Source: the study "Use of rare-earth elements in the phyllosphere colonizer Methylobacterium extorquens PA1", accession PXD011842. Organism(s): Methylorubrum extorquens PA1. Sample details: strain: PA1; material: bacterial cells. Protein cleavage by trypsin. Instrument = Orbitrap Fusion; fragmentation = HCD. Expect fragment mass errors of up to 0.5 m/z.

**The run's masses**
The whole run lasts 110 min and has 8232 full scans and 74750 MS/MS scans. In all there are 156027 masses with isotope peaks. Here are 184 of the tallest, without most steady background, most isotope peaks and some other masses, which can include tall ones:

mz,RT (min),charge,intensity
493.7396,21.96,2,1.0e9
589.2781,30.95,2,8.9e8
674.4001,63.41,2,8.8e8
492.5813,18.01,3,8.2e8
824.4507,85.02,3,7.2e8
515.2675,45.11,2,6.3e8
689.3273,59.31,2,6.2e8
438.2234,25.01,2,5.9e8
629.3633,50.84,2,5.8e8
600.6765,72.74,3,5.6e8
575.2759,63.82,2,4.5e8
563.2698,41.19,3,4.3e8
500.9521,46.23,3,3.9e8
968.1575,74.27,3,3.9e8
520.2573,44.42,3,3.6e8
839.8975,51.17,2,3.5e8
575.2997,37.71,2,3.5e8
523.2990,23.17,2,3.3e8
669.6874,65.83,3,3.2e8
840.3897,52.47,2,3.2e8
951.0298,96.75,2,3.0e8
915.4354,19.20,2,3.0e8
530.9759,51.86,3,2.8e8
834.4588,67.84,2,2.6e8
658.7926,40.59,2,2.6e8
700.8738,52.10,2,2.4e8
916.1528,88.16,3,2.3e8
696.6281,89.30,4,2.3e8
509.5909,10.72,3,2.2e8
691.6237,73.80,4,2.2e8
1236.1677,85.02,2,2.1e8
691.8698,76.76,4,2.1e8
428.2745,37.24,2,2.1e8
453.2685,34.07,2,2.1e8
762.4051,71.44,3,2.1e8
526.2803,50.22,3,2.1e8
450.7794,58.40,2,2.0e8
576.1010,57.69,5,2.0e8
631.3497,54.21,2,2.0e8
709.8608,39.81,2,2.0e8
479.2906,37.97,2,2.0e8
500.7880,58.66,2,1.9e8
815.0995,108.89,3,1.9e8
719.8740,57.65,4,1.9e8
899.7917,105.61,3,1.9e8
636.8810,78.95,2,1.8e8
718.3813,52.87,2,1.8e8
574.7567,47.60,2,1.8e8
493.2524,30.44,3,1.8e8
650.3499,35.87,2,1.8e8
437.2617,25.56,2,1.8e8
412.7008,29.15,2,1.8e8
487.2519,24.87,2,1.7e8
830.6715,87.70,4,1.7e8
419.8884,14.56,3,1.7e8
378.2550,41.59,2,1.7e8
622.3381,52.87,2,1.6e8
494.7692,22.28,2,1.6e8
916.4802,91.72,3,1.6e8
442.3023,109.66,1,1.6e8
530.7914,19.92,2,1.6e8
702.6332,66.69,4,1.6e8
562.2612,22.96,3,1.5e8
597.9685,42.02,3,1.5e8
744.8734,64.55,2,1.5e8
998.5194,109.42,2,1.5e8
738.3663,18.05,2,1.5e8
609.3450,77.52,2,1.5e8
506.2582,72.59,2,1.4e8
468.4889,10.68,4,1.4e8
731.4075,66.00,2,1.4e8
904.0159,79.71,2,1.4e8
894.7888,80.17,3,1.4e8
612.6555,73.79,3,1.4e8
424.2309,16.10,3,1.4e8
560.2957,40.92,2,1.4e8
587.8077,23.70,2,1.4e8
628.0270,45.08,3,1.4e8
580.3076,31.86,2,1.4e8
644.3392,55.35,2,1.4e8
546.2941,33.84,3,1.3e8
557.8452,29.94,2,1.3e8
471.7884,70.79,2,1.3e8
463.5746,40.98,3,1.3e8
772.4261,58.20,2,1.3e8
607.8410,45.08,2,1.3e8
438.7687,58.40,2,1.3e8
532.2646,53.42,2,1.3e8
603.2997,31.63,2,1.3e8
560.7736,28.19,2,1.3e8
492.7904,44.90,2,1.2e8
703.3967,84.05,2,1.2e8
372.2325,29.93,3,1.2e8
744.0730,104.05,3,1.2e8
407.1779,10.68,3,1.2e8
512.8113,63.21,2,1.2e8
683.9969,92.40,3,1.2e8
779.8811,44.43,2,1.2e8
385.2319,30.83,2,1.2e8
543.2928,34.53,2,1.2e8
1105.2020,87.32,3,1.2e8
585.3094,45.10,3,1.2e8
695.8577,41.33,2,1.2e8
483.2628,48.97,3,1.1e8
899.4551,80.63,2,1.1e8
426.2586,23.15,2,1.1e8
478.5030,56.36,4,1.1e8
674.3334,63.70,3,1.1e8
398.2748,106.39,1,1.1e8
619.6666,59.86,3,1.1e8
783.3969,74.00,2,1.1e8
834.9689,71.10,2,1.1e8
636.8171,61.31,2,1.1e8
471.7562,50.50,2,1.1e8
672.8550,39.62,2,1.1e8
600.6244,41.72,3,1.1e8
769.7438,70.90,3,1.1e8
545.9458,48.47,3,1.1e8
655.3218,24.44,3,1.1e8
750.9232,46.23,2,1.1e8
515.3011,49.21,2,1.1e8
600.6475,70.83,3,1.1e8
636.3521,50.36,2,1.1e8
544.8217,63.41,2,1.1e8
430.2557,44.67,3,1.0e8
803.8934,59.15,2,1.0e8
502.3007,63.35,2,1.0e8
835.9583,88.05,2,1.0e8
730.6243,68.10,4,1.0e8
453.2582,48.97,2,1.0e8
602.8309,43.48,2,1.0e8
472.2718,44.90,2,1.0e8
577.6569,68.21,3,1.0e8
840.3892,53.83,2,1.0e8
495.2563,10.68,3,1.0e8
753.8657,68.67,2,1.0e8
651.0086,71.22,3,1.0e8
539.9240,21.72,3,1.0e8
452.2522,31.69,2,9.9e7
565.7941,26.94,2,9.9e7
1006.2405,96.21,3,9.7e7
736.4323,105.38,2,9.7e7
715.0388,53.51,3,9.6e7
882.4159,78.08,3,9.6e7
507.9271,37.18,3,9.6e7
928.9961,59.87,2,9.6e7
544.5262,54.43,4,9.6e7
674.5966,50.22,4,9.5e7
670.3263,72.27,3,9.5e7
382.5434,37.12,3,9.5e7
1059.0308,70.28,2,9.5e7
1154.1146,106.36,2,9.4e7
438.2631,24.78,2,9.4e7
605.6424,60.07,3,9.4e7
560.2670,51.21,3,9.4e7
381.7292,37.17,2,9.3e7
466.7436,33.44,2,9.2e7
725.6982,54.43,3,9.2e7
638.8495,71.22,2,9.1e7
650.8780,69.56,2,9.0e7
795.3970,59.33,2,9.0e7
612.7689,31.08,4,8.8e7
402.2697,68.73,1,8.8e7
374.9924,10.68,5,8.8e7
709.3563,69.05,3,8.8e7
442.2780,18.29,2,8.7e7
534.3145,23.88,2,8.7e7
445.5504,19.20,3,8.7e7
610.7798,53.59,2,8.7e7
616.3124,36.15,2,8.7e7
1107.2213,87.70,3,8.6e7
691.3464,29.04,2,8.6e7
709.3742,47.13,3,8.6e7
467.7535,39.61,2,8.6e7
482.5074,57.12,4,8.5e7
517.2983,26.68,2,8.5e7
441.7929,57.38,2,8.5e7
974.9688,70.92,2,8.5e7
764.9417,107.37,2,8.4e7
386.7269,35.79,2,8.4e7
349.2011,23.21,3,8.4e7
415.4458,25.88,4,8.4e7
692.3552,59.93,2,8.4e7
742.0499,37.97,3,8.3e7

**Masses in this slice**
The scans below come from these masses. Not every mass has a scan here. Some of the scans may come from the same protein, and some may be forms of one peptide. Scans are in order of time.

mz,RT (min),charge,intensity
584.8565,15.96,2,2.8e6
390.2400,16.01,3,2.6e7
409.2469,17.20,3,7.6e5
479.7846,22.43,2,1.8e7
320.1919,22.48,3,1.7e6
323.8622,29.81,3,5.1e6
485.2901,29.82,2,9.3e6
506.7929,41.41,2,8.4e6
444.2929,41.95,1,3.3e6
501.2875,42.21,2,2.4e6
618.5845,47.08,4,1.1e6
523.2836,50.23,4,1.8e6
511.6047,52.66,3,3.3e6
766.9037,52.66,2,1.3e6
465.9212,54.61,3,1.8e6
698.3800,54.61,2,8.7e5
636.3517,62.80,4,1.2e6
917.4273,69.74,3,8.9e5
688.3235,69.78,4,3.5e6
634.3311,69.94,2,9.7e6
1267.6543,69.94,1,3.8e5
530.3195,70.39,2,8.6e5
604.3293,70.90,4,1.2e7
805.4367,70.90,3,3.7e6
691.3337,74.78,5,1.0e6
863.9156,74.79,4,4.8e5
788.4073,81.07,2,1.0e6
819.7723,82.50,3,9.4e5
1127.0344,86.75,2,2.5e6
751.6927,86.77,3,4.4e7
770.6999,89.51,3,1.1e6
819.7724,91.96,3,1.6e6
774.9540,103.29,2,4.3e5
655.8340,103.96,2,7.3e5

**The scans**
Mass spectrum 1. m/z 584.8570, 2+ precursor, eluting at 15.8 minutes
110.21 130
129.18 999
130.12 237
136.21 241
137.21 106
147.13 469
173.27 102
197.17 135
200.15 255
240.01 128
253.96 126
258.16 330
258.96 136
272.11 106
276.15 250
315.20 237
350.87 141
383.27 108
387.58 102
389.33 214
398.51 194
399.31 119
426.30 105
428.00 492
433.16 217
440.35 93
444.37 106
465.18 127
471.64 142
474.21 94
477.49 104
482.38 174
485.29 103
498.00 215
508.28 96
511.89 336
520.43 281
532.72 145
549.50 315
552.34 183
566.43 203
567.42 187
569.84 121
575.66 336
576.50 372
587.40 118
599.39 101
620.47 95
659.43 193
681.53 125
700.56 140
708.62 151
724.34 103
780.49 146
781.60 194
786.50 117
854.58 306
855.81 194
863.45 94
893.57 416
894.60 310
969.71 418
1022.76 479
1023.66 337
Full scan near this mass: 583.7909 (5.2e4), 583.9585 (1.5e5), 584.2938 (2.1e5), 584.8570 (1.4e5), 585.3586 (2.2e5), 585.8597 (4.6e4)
Matched peaks: {"129.18": "y1-H2O", "147.13": "y1", "200.15": "b2", "258.16": "y2-H2O", "276.15": "y2", "315.20": "b3", "389.33": "y3", "428.00": "y7++", "485.29": "y8++", "511.89": "b9++", "549.50": "y9++", "566.43": "b5-H2O", "575.66": "p-H2O++", "681.53": "b6", "780.49": "b7", "854.58": "y7", "893.57": "b8", "969.71": "y8", "1022.76": "b9", "1023.66": "b9 iso1"}
Call: AKDLRPVIEK
Probability correct: 0.99

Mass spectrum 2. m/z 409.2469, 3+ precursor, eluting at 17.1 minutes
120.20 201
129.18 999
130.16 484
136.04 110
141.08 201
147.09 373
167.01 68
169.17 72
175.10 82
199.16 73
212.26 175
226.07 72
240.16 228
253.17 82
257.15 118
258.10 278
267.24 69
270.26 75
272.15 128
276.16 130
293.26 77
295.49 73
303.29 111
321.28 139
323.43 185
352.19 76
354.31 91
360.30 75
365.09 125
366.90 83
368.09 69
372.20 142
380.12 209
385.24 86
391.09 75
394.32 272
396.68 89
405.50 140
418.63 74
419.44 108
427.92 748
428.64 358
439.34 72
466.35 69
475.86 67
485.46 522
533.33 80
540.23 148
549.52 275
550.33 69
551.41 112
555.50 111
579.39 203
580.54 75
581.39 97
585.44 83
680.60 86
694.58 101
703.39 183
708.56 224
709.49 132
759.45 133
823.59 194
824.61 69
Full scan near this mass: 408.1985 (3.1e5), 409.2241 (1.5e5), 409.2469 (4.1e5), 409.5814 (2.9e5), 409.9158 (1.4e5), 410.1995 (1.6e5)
Against scan 1, the neutral mass is about 57.02 Da heavier. Shared peaks include scan 1's y1, y2, y7++ and y9++. Moved by the same mass: scan 1's b2 to 257.15, b3 to 372.20.
Matched peaks: {"147.09": "y1", "240.16": "b2-NH3", "257.15": "b2", "258.10": "y2-H2O", "276.16": "y2", "293.26": "y5++", "321.28": "b5++", "354.31": "b3-H2O", "366.90": "y9+++", "372.20": "b3", "427.92": "y7++", "475.86": "b8++", "485.46": "y8++ or b4", "549.52": "y9++", "585.44": "y5"}
Call: [Carbamidomethyl]-AKDLRPVIEK
Probability correct: 0.90

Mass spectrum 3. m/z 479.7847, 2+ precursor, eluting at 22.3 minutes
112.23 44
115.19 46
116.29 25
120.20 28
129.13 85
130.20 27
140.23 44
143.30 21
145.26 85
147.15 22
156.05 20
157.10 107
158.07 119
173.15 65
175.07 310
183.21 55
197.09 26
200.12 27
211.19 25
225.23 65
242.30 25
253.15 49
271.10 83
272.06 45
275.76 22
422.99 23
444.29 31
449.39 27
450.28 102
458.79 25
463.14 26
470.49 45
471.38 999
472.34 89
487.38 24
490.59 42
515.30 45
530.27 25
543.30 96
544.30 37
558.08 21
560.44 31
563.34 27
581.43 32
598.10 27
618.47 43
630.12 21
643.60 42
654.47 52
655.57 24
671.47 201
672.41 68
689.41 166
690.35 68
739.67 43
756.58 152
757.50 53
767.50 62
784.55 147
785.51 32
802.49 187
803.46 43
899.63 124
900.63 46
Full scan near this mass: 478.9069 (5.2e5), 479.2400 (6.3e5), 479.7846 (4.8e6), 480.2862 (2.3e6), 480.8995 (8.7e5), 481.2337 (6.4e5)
Matched peaks: {"129.13": "a1", "157.10": "y1-H2O", "158.07": "y1-NH3", "175.07": "y1", "242.30": "a2", "253.15": "b2-NH3", "271.10": "y2-NH3", "444.29": "a4", "472.34": "b4", "487.38": "y4", "515.30": "a5", "543.30": "b5", "544.30": "b5 iso1", "671.47": "b6", "689.41": "y6", "690.35": "y6 iso1", "767.50": "b7-NH3", "784.55": "b7", "802.49": "y7", "803.46": "y7 iso1"}
Call: RLAMAQIR
Probability correct: 0.99

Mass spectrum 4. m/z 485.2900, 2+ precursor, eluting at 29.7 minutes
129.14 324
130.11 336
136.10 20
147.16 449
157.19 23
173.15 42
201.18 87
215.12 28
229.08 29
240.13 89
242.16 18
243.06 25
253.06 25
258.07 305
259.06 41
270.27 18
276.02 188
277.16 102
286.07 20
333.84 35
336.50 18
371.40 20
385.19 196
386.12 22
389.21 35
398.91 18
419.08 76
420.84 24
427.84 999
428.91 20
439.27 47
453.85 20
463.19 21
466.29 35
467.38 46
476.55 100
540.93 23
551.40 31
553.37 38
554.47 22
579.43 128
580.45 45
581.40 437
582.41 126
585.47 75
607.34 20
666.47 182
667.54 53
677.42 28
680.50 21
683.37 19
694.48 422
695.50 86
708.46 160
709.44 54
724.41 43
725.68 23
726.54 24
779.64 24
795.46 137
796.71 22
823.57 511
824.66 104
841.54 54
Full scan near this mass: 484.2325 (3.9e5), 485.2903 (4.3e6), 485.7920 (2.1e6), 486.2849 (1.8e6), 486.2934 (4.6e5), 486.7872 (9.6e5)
Relative to scan 1, this peptide measures about 199.13 Da lighter. The peaks in common include that scan's y1, y2, y3 and y7++. Moved by the same mass: that scan's b7 to 581.40 (b5 here), b8 to 694.48 (b6 here), b9 to 823.57 (b7 here).
Matched peaks: {"129.14": "y1-H2O", "147.16": "y1", "201.18": "a2", "229.08": "b2", "276.02": "y2", "385.19": "b3", "386.12": "b3 iso1", "389.21": "y3", "427.84": "y7++", "476.55": "p-H2O++", "581.40": "b5", "582.41": "b5 iso1", "585.47": "y5", "666.47": "a6", "677.42": "b6-NH3", "694.48": "b6", "695.50": "b6 iso1", "724.41": "y6-NH3", "795.46": "a7", "823.57": "b7", "824.66": "b7 iso1"}
Call: DLRPVIEK
Probability correct: 0.99

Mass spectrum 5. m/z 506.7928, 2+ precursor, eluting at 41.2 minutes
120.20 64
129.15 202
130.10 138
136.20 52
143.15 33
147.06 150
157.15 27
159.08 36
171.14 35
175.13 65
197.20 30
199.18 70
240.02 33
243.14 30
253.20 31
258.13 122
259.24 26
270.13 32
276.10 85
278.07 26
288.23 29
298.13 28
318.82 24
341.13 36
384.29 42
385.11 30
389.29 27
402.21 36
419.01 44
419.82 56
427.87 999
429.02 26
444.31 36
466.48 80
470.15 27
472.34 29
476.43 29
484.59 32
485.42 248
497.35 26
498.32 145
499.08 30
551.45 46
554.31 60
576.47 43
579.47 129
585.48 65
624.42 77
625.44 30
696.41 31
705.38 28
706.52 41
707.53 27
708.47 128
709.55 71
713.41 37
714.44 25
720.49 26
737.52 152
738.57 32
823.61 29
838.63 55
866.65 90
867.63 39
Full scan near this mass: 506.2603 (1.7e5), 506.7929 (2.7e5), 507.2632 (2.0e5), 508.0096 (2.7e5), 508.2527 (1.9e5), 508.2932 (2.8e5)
Compared with scan 4, this peptide measures about 43.01 Da heavier. Shared peaks include that scan's y1, y2, y3, y5 and y7++. Moved by the same mass: that scan's b5 to 624.42, b6 to 737.52, b7 to 866.65.
Matched peaks: {"129.15": "y1-H2O", "147.06": "y1", "159.08": "b1", "258.13": "y2-H2O", "276.10": "y2", "389.29": "y3", "427.87": "y7++", "585.48": "y5", "624.42": "b5", "625.44": "b5 iso1", "720.49": "b6-NH3", "737.52": "b6", "738.57": "b6 iso1", "866.65": "b7", "867.63": "b7 iso1"}
Call: [Carbamyl]-DLRPVIEK
Probability correct: 0.85

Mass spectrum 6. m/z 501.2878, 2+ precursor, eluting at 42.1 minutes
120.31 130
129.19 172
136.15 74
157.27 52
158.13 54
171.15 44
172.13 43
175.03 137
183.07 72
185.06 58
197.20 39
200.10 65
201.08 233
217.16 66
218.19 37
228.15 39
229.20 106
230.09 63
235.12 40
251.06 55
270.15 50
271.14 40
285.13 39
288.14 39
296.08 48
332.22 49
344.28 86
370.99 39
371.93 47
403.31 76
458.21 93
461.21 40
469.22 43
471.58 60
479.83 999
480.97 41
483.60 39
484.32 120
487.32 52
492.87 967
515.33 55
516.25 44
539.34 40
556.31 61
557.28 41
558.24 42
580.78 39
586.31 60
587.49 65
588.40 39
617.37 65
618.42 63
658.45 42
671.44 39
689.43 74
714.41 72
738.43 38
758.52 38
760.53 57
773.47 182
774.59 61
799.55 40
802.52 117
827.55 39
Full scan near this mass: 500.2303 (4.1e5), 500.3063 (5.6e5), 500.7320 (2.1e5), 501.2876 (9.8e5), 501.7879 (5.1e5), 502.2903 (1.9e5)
Relative to scan 3, the neutral mass is about 43.01 Da heavier. The peaks in common include that scan's y1, y6 and y7. Moved by the same mass: that scan's b4 to 515.33, b5 to 586.31, b6 to 714.41, b7 to 827.55.
Matched peaks: {"158.13": "y1-NH3", "175.03": "y1", "200.10": "b1", "515.33": "b4", "586.31": "b5", "671.44": "y6-H2O", "689.43": "y6", "714.41": "b6", "799.55": "a7", "802.52": "y7", "827.55": "b7"}
Call: [Carbamyl]-RLAMAQIR
Probability correct: 0.85

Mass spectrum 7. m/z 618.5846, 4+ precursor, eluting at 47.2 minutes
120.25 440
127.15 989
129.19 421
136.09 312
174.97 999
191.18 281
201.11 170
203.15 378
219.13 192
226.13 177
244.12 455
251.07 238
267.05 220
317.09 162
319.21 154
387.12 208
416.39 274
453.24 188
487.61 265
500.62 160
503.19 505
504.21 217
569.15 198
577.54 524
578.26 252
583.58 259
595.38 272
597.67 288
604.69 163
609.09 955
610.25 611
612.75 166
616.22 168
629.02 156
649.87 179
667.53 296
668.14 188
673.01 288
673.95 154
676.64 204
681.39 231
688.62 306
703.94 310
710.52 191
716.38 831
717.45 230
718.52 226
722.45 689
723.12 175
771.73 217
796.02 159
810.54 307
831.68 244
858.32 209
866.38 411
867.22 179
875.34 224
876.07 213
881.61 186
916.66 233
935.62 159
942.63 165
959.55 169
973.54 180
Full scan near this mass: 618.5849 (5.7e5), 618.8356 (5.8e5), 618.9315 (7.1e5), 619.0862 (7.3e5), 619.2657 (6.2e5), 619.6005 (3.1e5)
Matched peaks: -
Call: no reliable match

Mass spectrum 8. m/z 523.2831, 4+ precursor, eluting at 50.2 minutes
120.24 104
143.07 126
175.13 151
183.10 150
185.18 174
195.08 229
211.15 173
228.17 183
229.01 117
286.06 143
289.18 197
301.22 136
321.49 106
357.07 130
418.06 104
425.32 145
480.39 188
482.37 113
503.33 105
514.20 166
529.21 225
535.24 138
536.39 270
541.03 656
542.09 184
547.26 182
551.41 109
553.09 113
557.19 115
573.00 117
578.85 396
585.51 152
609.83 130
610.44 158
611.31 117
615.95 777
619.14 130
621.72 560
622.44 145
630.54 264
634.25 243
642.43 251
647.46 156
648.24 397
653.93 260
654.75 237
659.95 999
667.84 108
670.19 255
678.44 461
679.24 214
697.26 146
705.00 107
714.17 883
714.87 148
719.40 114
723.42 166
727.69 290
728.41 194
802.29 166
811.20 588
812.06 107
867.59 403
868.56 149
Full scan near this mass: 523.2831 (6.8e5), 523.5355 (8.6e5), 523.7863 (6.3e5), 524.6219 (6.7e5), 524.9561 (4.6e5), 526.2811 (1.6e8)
Matched peaks: {"175.13": "y1", "211.15": "b2-NH3", "228.17": "b2", "289.18": "y2", "357.07": "b3", "418.06": "y3", "425.32": "b8++", "536.39": "y9++", "541.03": "y15+++", "578.85": "y16+++", "621.72": "y11++ or y17+++", "630.54": "y5", "659.95": "y18+++", "678.44": "y12++", "714.17": "y13++", "811.20": "y15++", "867.59": "y16++"}
Call: LNELGHANGIGRLDLVENR
Probability correct: 0.99

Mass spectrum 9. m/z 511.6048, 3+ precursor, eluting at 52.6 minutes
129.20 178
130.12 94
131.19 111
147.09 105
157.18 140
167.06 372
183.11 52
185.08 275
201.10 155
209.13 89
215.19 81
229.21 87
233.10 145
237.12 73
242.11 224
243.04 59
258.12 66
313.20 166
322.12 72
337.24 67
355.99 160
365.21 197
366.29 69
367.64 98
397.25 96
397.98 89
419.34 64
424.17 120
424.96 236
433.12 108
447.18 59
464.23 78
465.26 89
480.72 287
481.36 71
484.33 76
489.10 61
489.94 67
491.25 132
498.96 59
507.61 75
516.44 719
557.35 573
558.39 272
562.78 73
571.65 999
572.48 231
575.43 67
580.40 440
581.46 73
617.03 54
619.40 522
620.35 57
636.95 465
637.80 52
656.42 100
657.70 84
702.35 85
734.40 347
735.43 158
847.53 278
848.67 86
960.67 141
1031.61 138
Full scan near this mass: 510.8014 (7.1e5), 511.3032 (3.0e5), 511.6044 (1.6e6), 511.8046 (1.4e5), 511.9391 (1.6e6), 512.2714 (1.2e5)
Matched peaks: {"129.20": "y1-H2O", "147.09": "y1", "233.10": "a2", "258.12": "y2-H2O", "367.64": "y6++", "424.17": "y7++", "480.72": "y8++", "484.33": "b4-H2O", "491.25": "y4", "516.44": "y9++", "580.40": "y10++", "619.40": "y5", "636.95": "y11++", "702.35": "y12++", "734.40": "y6", "735.43": "y6 iso1", "847.53": "y7", "848.67": "y7 iso1", "960.67": "y8", "1031.61": "y9"}
Call: EMLQALIDKSQEK
Probability correct: 0.99

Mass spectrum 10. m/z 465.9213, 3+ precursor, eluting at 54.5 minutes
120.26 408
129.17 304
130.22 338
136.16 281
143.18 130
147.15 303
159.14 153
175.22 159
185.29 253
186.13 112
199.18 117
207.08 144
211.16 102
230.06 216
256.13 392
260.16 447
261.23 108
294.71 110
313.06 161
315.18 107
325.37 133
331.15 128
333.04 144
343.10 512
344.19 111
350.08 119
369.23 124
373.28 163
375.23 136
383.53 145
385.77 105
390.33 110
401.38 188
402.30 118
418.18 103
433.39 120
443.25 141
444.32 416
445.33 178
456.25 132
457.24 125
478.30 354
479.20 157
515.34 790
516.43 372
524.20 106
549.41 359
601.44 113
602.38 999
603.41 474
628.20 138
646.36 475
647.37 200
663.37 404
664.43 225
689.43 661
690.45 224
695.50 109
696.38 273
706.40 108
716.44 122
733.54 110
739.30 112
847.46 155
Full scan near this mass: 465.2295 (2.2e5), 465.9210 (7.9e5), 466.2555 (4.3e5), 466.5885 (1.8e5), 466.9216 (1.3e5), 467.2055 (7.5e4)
Matched peaks: {"120.26": "imm(F)", "129.17": "y1-H2O", "147.15": "y1", "260.16": "y2", "331.15": "b3", "373.28": "y3", "444.32": "y4", "478.30": "b4", "515.34": "y5", "549.41": "b5", "602.38": "y6", "603.41": "y6 iso1", "663.37": "b6", "664.43": "b6 iso1", "716.44": "y7-NH3", "733.54": "y7", "847.46": "y8"}
Call: KAMFANMSAALIK
Probability correct: 0.99

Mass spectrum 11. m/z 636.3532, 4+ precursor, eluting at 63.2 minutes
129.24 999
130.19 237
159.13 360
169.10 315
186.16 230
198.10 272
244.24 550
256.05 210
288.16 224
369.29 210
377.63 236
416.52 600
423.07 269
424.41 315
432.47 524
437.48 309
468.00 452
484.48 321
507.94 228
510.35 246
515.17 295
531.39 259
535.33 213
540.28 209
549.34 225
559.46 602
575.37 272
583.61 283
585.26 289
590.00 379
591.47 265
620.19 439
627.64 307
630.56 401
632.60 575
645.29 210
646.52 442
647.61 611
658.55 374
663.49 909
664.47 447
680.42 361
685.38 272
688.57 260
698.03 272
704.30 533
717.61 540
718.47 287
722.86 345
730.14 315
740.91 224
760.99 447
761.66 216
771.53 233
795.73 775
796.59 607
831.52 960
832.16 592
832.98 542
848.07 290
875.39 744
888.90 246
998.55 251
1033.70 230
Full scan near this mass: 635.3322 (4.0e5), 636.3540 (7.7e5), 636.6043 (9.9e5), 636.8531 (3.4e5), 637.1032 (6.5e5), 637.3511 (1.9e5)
Matched peaks: {"129.24": "y1-H2O", "244.24": "y2", "515.17": "y9++", "531.39": "b5-H2O or y14+++", "549.34": "b5", "559.46": "y5", "583.61": "y10++", "591.47": "b16+++", "627.64": "y17+++", "645.29": "b6-H2O", "647.61": "y11++", "658.55": "y6", "663.49": "b6", "664.47": "b6 iso1", "704.30": "y12++", "771.53": "y7", "831.52": "y15++", "875.39": "y16++"}
Call: KAMFANMSAALIKHEQIVTTLPK
Probability correct: 0.99

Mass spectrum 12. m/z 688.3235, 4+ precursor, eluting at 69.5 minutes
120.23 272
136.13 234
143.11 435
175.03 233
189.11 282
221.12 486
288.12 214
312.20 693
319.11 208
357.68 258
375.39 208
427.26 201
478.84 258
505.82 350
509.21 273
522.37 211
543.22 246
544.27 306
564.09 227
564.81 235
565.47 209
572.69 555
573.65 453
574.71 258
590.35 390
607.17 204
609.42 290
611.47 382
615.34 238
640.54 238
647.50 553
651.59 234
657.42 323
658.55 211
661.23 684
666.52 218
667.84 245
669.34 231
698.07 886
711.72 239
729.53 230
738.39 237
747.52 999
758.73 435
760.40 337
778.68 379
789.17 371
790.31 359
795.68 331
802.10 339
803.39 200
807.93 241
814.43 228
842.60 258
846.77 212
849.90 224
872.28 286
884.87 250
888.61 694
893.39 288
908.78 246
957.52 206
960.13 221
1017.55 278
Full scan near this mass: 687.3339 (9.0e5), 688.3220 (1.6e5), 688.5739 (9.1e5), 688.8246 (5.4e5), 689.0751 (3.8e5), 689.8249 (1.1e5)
Matched peaks: {"120.23": "imm(F)", "136.13": "imm(Y)", "175.03": "y1", "189.11": "b2", "312.20": "y2", "427.26": "y3", "572.69": "b10++", "590.35": "y4", "647.50": "y11++", "661.23": "y5", "698.07": "y12++", "729.53": "b13++", "747.52": "y13++", "760.40": "y6", "814.43": "y7-NH3", "888.61": "y8", "1017.55": "y9"}
Call: TSPHSLYDQDLVTFEEGAVAYDHR
Probability correct: 0.99

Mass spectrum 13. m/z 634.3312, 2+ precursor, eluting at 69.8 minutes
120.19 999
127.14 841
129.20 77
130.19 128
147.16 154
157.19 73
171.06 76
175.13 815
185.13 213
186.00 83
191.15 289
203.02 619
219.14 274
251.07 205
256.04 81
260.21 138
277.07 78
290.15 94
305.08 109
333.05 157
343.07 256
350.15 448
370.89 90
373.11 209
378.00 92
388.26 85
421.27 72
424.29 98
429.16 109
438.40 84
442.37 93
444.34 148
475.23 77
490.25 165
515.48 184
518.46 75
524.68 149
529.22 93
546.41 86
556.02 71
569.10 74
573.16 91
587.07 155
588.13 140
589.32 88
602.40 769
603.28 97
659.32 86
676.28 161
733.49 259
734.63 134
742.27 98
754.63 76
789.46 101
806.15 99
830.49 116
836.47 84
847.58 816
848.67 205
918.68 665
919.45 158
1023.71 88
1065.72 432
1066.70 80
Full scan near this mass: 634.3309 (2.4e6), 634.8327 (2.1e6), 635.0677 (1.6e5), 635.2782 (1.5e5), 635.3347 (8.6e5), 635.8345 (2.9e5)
Against scan 10, the neutral mass is about 128.09 Da lighter. Recurring here: scan 10's y1, y2, y3, y4, y5, y6, y7 and y8. Shifted by that mass: scan 10's b3 to 203.02 (b2 here), b4 to 350.15 (b3 here), b5 to 421.27 (b4 here).
Matched peaks: {"120.19": "imm(F)", "129.20": "y1-H2O", "130.19": "y1-NH3", "147.16": "y1", "175.13": "a2", "185.13": "b2-H2O", "203.02": "b2", "260.21": "y2", "350.15": "b3", "373.11": "y3", "421.27": "b4", "424.29": "y8++", "444.34": "y4", "515.48": "y5", "518.46": "b5-NH3", "602.40": "y6", "603.28": "y6 iso1", "733.49": "y7", "734.63": "y7 iso1", "830.49": "y8-NH3", "847.58": "y8", "848.67": "y8 iso1", "918.68": "y9", "1065.72": "y10", "1066.70": "y10 iso1"}
Call: AMFANMSAALIK
Probability correct: 0.99

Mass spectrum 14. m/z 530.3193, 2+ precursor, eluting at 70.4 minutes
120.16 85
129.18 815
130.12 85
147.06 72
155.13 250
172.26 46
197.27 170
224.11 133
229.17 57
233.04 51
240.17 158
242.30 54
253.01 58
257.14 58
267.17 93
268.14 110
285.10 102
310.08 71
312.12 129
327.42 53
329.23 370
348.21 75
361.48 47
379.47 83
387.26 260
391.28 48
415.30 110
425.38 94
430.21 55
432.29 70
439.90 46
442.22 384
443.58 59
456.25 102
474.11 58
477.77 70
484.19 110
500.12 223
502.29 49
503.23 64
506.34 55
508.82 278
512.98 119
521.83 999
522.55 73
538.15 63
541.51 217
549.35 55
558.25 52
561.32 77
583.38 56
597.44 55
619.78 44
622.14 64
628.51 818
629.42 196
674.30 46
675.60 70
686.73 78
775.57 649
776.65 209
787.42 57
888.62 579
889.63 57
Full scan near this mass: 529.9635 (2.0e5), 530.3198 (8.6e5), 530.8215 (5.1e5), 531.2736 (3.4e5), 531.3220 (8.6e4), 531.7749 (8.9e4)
Matched peaks: {"120.16": "imm(F)", "172.26": "b1", "257.14": "a2", "267.17": "b2-H2O", "268.14": "b2-NH3", "285.10": "b2", "312.12": "y3-NH3", "329.23": "y3", "379.47": "y7-H2O++", "415.30": "b3-NH3", "425.38": "y4-NH3", "432.29": "b3", "442.22": "y4", "502.29": "b4-NH3", "541.51": "y5", "628.51": "y6", "629.42": "y6 iso1", "775.57": "y7", "776.65": "y7 iso1", "888.62": "y8", "889.63": "y8 iso1"}
Call: [Carbamyl]-KLFSVLGPR
Probability correct: 0.80
Other contenders: K[Carbamyl]LFSVLGPR, 0.10
The fragments leave the site open.

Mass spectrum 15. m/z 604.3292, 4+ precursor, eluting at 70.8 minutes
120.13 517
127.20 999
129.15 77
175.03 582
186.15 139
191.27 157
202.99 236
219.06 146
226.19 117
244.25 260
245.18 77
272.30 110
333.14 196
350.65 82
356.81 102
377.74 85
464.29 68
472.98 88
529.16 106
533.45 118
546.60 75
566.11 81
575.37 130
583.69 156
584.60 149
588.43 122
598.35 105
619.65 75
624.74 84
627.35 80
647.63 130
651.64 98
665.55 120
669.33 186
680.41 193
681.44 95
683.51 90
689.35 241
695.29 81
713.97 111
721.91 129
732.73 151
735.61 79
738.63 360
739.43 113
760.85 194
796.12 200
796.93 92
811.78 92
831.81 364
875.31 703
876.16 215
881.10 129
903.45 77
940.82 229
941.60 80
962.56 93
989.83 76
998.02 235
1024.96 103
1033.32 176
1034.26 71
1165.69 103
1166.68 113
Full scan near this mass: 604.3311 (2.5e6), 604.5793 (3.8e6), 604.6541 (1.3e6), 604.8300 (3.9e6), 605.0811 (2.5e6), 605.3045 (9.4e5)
Compared with scan 11, the neutral mass is about 128.10 Da lighter. Shared peaks include that scan's y2, y11++, y15++ and y16++.
Matched peaks: {"120.13": "imm(F)", "129.15": "y1-H2O", "175.03": "a2", "202.99": "b2", "226.19": "y2-H2O", "244.25": "y2", "619.65": "b17+++", "647.63": "y11++", "665.55": "y18+++", "689.35": "y19+++", "760.85": "y13++", "796.12": "y14++", "831.81": "y15++", "875.31": "y16++", "940.82": "y17++", "998.02": "y18++", "1033.32": "y19++", "1165.69": "y10"}
Call: AMFANMSAALIKHEQIVTTLPK
Probability correct: 0.99

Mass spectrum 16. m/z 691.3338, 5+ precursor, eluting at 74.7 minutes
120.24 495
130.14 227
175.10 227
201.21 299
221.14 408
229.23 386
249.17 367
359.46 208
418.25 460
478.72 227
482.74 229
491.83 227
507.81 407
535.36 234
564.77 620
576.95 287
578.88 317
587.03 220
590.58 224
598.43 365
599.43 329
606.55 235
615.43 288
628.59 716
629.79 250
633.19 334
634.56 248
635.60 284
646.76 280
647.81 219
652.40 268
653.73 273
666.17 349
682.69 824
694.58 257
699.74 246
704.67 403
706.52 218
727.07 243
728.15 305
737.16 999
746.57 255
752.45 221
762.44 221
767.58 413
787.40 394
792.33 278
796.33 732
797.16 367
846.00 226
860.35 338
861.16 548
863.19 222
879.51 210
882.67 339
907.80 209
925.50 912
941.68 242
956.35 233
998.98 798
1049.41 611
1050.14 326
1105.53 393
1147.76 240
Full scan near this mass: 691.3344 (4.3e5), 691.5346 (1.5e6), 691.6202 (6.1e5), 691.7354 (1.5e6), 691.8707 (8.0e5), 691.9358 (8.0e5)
Matched peaks: {"120.24": "imm(F)", "130.14": "y1-NH3", "507.81": "y9++", "535.36": "y5", "606.55": "y6", "646.76": "y11++", "666.17": "y18+++", "699.74": "y19+++", "767.58": "y14++", "796.33": "y15++", "860.35": "y16++", "998.98": "y18++", "1049.41": "y19++"}
Call: TSPHSLYDQDLVTFEEGAVAYDHRDAAGFIK
Probability correct: 0.90

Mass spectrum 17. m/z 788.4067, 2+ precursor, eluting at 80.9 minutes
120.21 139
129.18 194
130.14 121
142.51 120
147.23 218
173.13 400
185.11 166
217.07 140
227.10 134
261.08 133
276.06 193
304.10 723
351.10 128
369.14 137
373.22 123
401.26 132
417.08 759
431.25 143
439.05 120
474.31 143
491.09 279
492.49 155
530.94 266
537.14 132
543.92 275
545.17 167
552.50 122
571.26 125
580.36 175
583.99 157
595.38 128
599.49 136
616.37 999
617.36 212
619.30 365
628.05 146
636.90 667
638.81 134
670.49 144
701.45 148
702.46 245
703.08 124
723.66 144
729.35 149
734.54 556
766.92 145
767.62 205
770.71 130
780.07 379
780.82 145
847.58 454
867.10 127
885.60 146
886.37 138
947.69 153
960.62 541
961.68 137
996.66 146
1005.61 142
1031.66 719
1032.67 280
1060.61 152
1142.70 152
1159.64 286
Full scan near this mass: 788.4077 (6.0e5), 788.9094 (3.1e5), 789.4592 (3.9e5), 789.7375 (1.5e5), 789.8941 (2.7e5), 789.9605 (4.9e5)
Against scan 9, this peptide measures about 43.01 Da heavier. Recurring here: that scan's y5, y6, y7, y8, y9, y10++, y11++ and y12++.
Matched peaks: {"129.18": "y1-H2O", "147.23": "y1", "173.13": "b1", "276.06": "y2 or a2", "304.10": "b2", "417.08": "b3", "474.31": "y4-NH3", "491.09": "y4", "580.36": "y10++", "616.37": "b5", "617.36": "b5 iso1", "619.30": "y5", "636.90": "y11++", "702.46": "y12++", "729.35": "b6", "734.54": "y6", "847.58": "y7", "960.62": "y8", "961.68": "y8 iso1", "1031.66": "y9", "1032.67": "y9 iso1", "1159.64": "y10"}
Call: [Carbamyl]-EMLQALIDKSQEK
Probability correct: 0.90

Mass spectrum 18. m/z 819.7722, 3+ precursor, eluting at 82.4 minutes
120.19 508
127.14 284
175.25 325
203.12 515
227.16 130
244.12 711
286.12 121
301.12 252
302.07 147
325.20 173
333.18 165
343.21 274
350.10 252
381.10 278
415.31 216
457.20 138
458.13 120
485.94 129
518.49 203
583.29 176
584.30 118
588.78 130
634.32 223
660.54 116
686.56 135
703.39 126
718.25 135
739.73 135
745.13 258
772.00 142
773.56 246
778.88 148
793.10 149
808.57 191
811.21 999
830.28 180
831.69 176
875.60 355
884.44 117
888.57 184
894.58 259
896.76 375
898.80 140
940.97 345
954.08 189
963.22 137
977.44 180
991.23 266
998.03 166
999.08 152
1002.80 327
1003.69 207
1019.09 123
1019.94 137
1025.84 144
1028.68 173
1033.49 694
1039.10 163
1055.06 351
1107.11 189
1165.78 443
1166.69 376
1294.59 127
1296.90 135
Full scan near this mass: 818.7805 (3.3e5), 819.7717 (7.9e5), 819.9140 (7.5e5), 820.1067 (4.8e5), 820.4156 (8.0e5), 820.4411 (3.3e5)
Matched peaks: {"120.19": "imm(F)", "175.25": "a2", "203.12": "b2", "227.16": "y2-NH3", "244.12": "y2", "350.10": "b3", "583.29": "y10++", "896.76": "y16++", "940.97": "b17-H2O++", "1019.09": "y18++", "1028.68": "y9", "1055.06": "y19++", "1165.78": "y10", "1166.69": "y10 iso1"}
Call: AMFANMSAALIK[Carbamyl]HEQIVTTLPK
Probability correct: 0.40

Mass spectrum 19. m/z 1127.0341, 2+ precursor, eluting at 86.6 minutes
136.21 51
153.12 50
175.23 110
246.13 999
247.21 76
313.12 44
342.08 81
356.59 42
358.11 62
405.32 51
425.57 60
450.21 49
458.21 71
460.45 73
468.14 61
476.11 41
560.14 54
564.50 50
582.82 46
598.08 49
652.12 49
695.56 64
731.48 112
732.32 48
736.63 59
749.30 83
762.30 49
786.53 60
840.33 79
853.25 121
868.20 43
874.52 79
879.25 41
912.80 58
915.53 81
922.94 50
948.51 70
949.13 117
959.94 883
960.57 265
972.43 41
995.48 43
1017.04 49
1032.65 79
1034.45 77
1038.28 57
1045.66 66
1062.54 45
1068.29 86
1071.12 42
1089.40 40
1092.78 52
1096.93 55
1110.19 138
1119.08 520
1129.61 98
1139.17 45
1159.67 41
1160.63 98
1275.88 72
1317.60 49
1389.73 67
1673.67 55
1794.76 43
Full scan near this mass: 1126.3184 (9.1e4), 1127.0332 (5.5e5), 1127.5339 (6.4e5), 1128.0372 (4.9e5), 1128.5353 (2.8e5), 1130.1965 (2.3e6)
Matched peaks: {"175.23": "y1", "246.13": "y2", "450.21": "b4", "460.45": "y4", "731.48": "y6", "749.30": "b7", "959.94": "y17++", "1017.04": "y18++", "1032.65": "b10", "1045.66": "y19++", "1092.78": "y9", "1317.60": "y11-NH3", "1389.73": "b13-H2O"}
Call: YGDNAPMAVIEFVDRDVDAR
Probability correct: 0.99

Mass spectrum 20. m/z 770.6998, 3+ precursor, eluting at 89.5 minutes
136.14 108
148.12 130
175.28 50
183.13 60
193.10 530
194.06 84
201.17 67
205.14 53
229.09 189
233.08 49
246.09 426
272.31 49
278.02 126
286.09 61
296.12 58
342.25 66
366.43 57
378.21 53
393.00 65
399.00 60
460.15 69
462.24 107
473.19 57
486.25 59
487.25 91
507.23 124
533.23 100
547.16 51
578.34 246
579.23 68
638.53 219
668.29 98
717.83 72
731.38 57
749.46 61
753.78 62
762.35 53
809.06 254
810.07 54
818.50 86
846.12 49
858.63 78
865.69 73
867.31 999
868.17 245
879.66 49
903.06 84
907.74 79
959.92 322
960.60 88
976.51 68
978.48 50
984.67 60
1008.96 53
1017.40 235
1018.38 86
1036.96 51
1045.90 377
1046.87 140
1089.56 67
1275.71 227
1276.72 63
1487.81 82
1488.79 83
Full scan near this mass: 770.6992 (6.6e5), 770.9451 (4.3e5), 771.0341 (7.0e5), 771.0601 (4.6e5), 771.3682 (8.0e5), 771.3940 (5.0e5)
Relative to scan 19, the neutral mass is about 57.02 Da heavier. Recurring here: that scan's y1, y2, y4, y6, y17++, y18++ and y19++. Shifted by that mass: scan 19's b4 to 507.23, b10 to 1089.56.
Matched peaks: {"136.14": "imm(Y)", "175.28": "y1", "193.10": "a1", "229.09": "y2-NH3", "246.09": "y2", "278.02": "b2", "366.43": "y6++", "393.00": "b3", "460.15": "y4", "507.23": "b4", "578.34": "b5 or y15+++", "668.29": "y11++", "731.38": "y6", "818.50": "y14++", "867.31": "y15++", "959.92": "y17++", "976.51": "b9", "1017.40": "y18++", "1045.90": "y19++", "1089.56": "b10", "1487.81": "y13-NH3", "1488.79": "y13-NH3 iso1"}
Call: [Carbamidomethyl]-YGDNAPMAVIEFVDRDVDAR
Probability correct: 0.90

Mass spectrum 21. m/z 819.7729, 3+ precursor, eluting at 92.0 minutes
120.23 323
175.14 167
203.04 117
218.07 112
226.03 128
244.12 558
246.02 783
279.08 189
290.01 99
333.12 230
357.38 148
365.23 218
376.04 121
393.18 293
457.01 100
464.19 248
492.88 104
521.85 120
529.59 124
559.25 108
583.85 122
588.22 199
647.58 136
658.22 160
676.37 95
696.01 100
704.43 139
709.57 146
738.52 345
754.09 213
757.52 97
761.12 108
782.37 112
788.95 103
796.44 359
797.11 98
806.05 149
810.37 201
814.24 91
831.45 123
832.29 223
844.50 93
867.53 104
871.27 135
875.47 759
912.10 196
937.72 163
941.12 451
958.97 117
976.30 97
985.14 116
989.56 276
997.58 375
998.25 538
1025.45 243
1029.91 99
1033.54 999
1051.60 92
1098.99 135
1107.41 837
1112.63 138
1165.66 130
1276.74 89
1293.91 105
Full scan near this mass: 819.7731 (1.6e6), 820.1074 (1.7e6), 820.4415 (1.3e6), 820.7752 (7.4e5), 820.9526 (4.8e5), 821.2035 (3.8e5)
Relative to scan 15, the neutral mass is about 43.01 Da heavier. Shared peaks include scan 15's y2, y10, y11++, y15++, y16++, y18++ and y19++. Moved by the same mass: scan 15's b2 to 246.02.
Matched peaks: {"120.23": "imm(F)", "218.07": "a2", "244.12": "y2", "246.02": "b2", "357.38": "y3", "365.23": "a3", "393.18": "b3", "464.19": "b4", "559.25": "y5", "647.58": "y11++", "796.44": "y14++ or b7", "831.45": "y15++", "875.47": "y16++", "997.58": "y18++", "1033.54": "y19++", "1107.41": "b20++", "1165.66": "y10", "1276.74": "y11-NH3"}
Call: [Carbamyl]-AMFANMSAALIKHEQIVTTLPK
Probability correct: 0.85

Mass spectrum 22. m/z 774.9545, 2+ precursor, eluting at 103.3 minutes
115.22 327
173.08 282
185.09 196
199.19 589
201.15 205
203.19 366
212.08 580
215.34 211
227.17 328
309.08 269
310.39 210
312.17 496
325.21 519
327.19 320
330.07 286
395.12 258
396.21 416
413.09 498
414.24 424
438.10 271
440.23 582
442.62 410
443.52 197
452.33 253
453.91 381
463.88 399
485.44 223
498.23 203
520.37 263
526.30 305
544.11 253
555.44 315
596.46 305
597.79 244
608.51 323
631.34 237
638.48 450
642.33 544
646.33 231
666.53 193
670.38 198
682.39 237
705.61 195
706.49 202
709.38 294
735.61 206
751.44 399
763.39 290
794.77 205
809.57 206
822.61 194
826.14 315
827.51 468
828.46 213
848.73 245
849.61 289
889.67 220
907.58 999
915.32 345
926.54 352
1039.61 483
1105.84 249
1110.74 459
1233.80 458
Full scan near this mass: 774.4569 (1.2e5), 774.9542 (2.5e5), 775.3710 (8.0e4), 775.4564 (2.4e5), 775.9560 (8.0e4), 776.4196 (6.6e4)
Matched peaks: {"185.09": "b2", "203.19": "y2", "638.48": "b7", "642.33": "y6", "751.44": "b8", "889.67": "b10-H2O", "907.58": "b10", "1105.84": "b12", "1233.80": "b13"}
Call: LAEAGPVLGVPTQLLA
Probability correct: 0.99

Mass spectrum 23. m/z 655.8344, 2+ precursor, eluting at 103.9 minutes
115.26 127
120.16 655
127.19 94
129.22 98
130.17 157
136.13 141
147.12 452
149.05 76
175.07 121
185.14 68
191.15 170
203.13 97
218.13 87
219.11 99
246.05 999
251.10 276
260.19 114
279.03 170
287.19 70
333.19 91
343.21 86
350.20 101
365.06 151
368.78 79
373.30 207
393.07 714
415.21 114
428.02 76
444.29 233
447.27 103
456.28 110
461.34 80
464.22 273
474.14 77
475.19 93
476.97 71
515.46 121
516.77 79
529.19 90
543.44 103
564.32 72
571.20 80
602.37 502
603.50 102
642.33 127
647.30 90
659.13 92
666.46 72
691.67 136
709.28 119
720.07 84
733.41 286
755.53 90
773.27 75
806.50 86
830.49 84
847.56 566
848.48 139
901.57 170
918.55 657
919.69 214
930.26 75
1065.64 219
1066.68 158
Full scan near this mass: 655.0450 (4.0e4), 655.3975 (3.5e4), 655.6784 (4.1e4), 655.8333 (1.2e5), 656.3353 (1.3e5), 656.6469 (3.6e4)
Compared with scan 13, this peptide measures about 43.01 Da heavier. Recurring here: that scan's y3, y4, y5, y6, y7, y8, y9 and y10. Moved by the same mass: that scan's b2 to 246.05, b3 to 393.07, b4 to 464.22.
Matched peaks: {"120.16": "imm(F)", "147.12": "y1", "218.13": "a2", "246.05": "b2", "260.19": "y2", "373.30": "y3", "393.07": "b3", "444.29": "y4", "464.22": "b4", "515.46": "y5", "602.37": "y6", "603.50": "y6 iso1", "709.28": "b6", "733.41": "y7", "830.49": "y8-NH3", "847.56": "y8", "848.48": "y8 iso1", "918.55": "y9", "919.69": "y9 iso1", "1065.64": "y10", "1066.68": "y10 iso1"}
Call: [Carbamyl]-AMFANMSAALIK
Probability correct: 0.90

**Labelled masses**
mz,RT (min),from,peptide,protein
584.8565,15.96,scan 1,AKDLRPVIEK,rplQ
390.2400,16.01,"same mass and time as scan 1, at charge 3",AKDLRPVIEK,rplQ
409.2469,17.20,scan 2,[Carbamidomethyl]-AKDLRPVIEK,rplQ
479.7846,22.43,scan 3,RLAMAQIR,rplQ
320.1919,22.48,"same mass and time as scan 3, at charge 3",RLAMAQIR,rplQ
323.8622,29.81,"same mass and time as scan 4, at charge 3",DLRPVIEK,rplQ
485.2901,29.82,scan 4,DLRPVIEK,rplQ
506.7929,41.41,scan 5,[Carbamyl]-DLRPVIEK,rplQ
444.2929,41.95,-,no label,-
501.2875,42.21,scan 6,[Carbamyl]-RLAMAQIR,rplQ
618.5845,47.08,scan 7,no label,-
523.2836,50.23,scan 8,LNELGHANGIGRLDLVENR,argG
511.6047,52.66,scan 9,EMLQALIDKSQEK,argG
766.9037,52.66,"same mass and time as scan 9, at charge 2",EMLQALIDKSQEK,argG
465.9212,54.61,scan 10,KAMFANMSAALIK,rplQ
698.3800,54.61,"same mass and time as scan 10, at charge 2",KAMFANMSAALIK,rplQ
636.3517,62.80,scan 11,KAMFANMSAALIKHEQIVTTLPK,rplQ
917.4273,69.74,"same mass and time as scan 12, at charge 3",TSPHSLYDQDLVTFEEGAVAYDHR,argG
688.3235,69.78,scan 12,TSPHSLYDQDLVTFEEGAVAYDHR,argG
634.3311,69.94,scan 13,AMFANMSAALIK,rplQ
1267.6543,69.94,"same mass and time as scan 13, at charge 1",AMFANMSAALIK,rplQ
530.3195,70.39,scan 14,[Carbamyl]-KLFSVLGPR (site uncertain),rplQ
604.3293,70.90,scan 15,AMFANMSAALIKHEQIVTTLPK,rplQ
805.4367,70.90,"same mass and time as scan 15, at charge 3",AMFANMSAALIKHEQIVTTLPK,rplQ
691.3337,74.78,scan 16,TSPHSLYDQDLVTFEEGAVAYDHRDAAGFIK,argG
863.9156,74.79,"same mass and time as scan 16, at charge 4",TSPHSLYDQDLVTFEEGAVAYDHRDAAGFIK,argG
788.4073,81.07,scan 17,[Carbamyl]-EMLQALIDKSQEK,argG
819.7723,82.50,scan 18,AMFANMSAALIK[Carbamyl]HEQIVTTLPK (only a guess),"rplQ, if the peptide is right"
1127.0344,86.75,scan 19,YGDNAPMAVIEFVDRDVDAR,rplQ
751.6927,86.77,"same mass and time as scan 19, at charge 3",YGDNAPMAVIEFVDRDVDAR,rplQ
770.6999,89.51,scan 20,[Carbamidomethyl]-YGDNAPMAVIEFVDRDVDAR,rplQ
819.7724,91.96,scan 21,[Carbamyl]-AMFANMSAALIKHEQIVTTLPK,rplQ
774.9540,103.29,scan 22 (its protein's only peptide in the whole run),LAEAGPVLGVPTQLLA,vapC (rests on one peptide)
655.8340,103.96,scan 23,[Carbamyl]-AMFANMSAALIK,rplQ

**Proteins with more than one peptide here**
- Scans 1, 2, 3, 4, 5, 6, 10, 11, 13, 14, 15, 19, 20, 21 and 23: 9 peptides of Large ribosomal subunit protein bL17 (rplQ, A9W4R4, Methylorubrum extorquens). These scans cover residues 18-50, 64-71, 78-86 and 104-123 of its 138 residues. Scan 18 may belong here too.
- Scans 8, 9, 12, 16 and 17: 4 peptides of Argininosuccinate synthase (argG, A0A1S1P3R3, Methylorubrum extorquens). These scans cover residues 256-274, 334-346 and 366-396 of its 413 residues.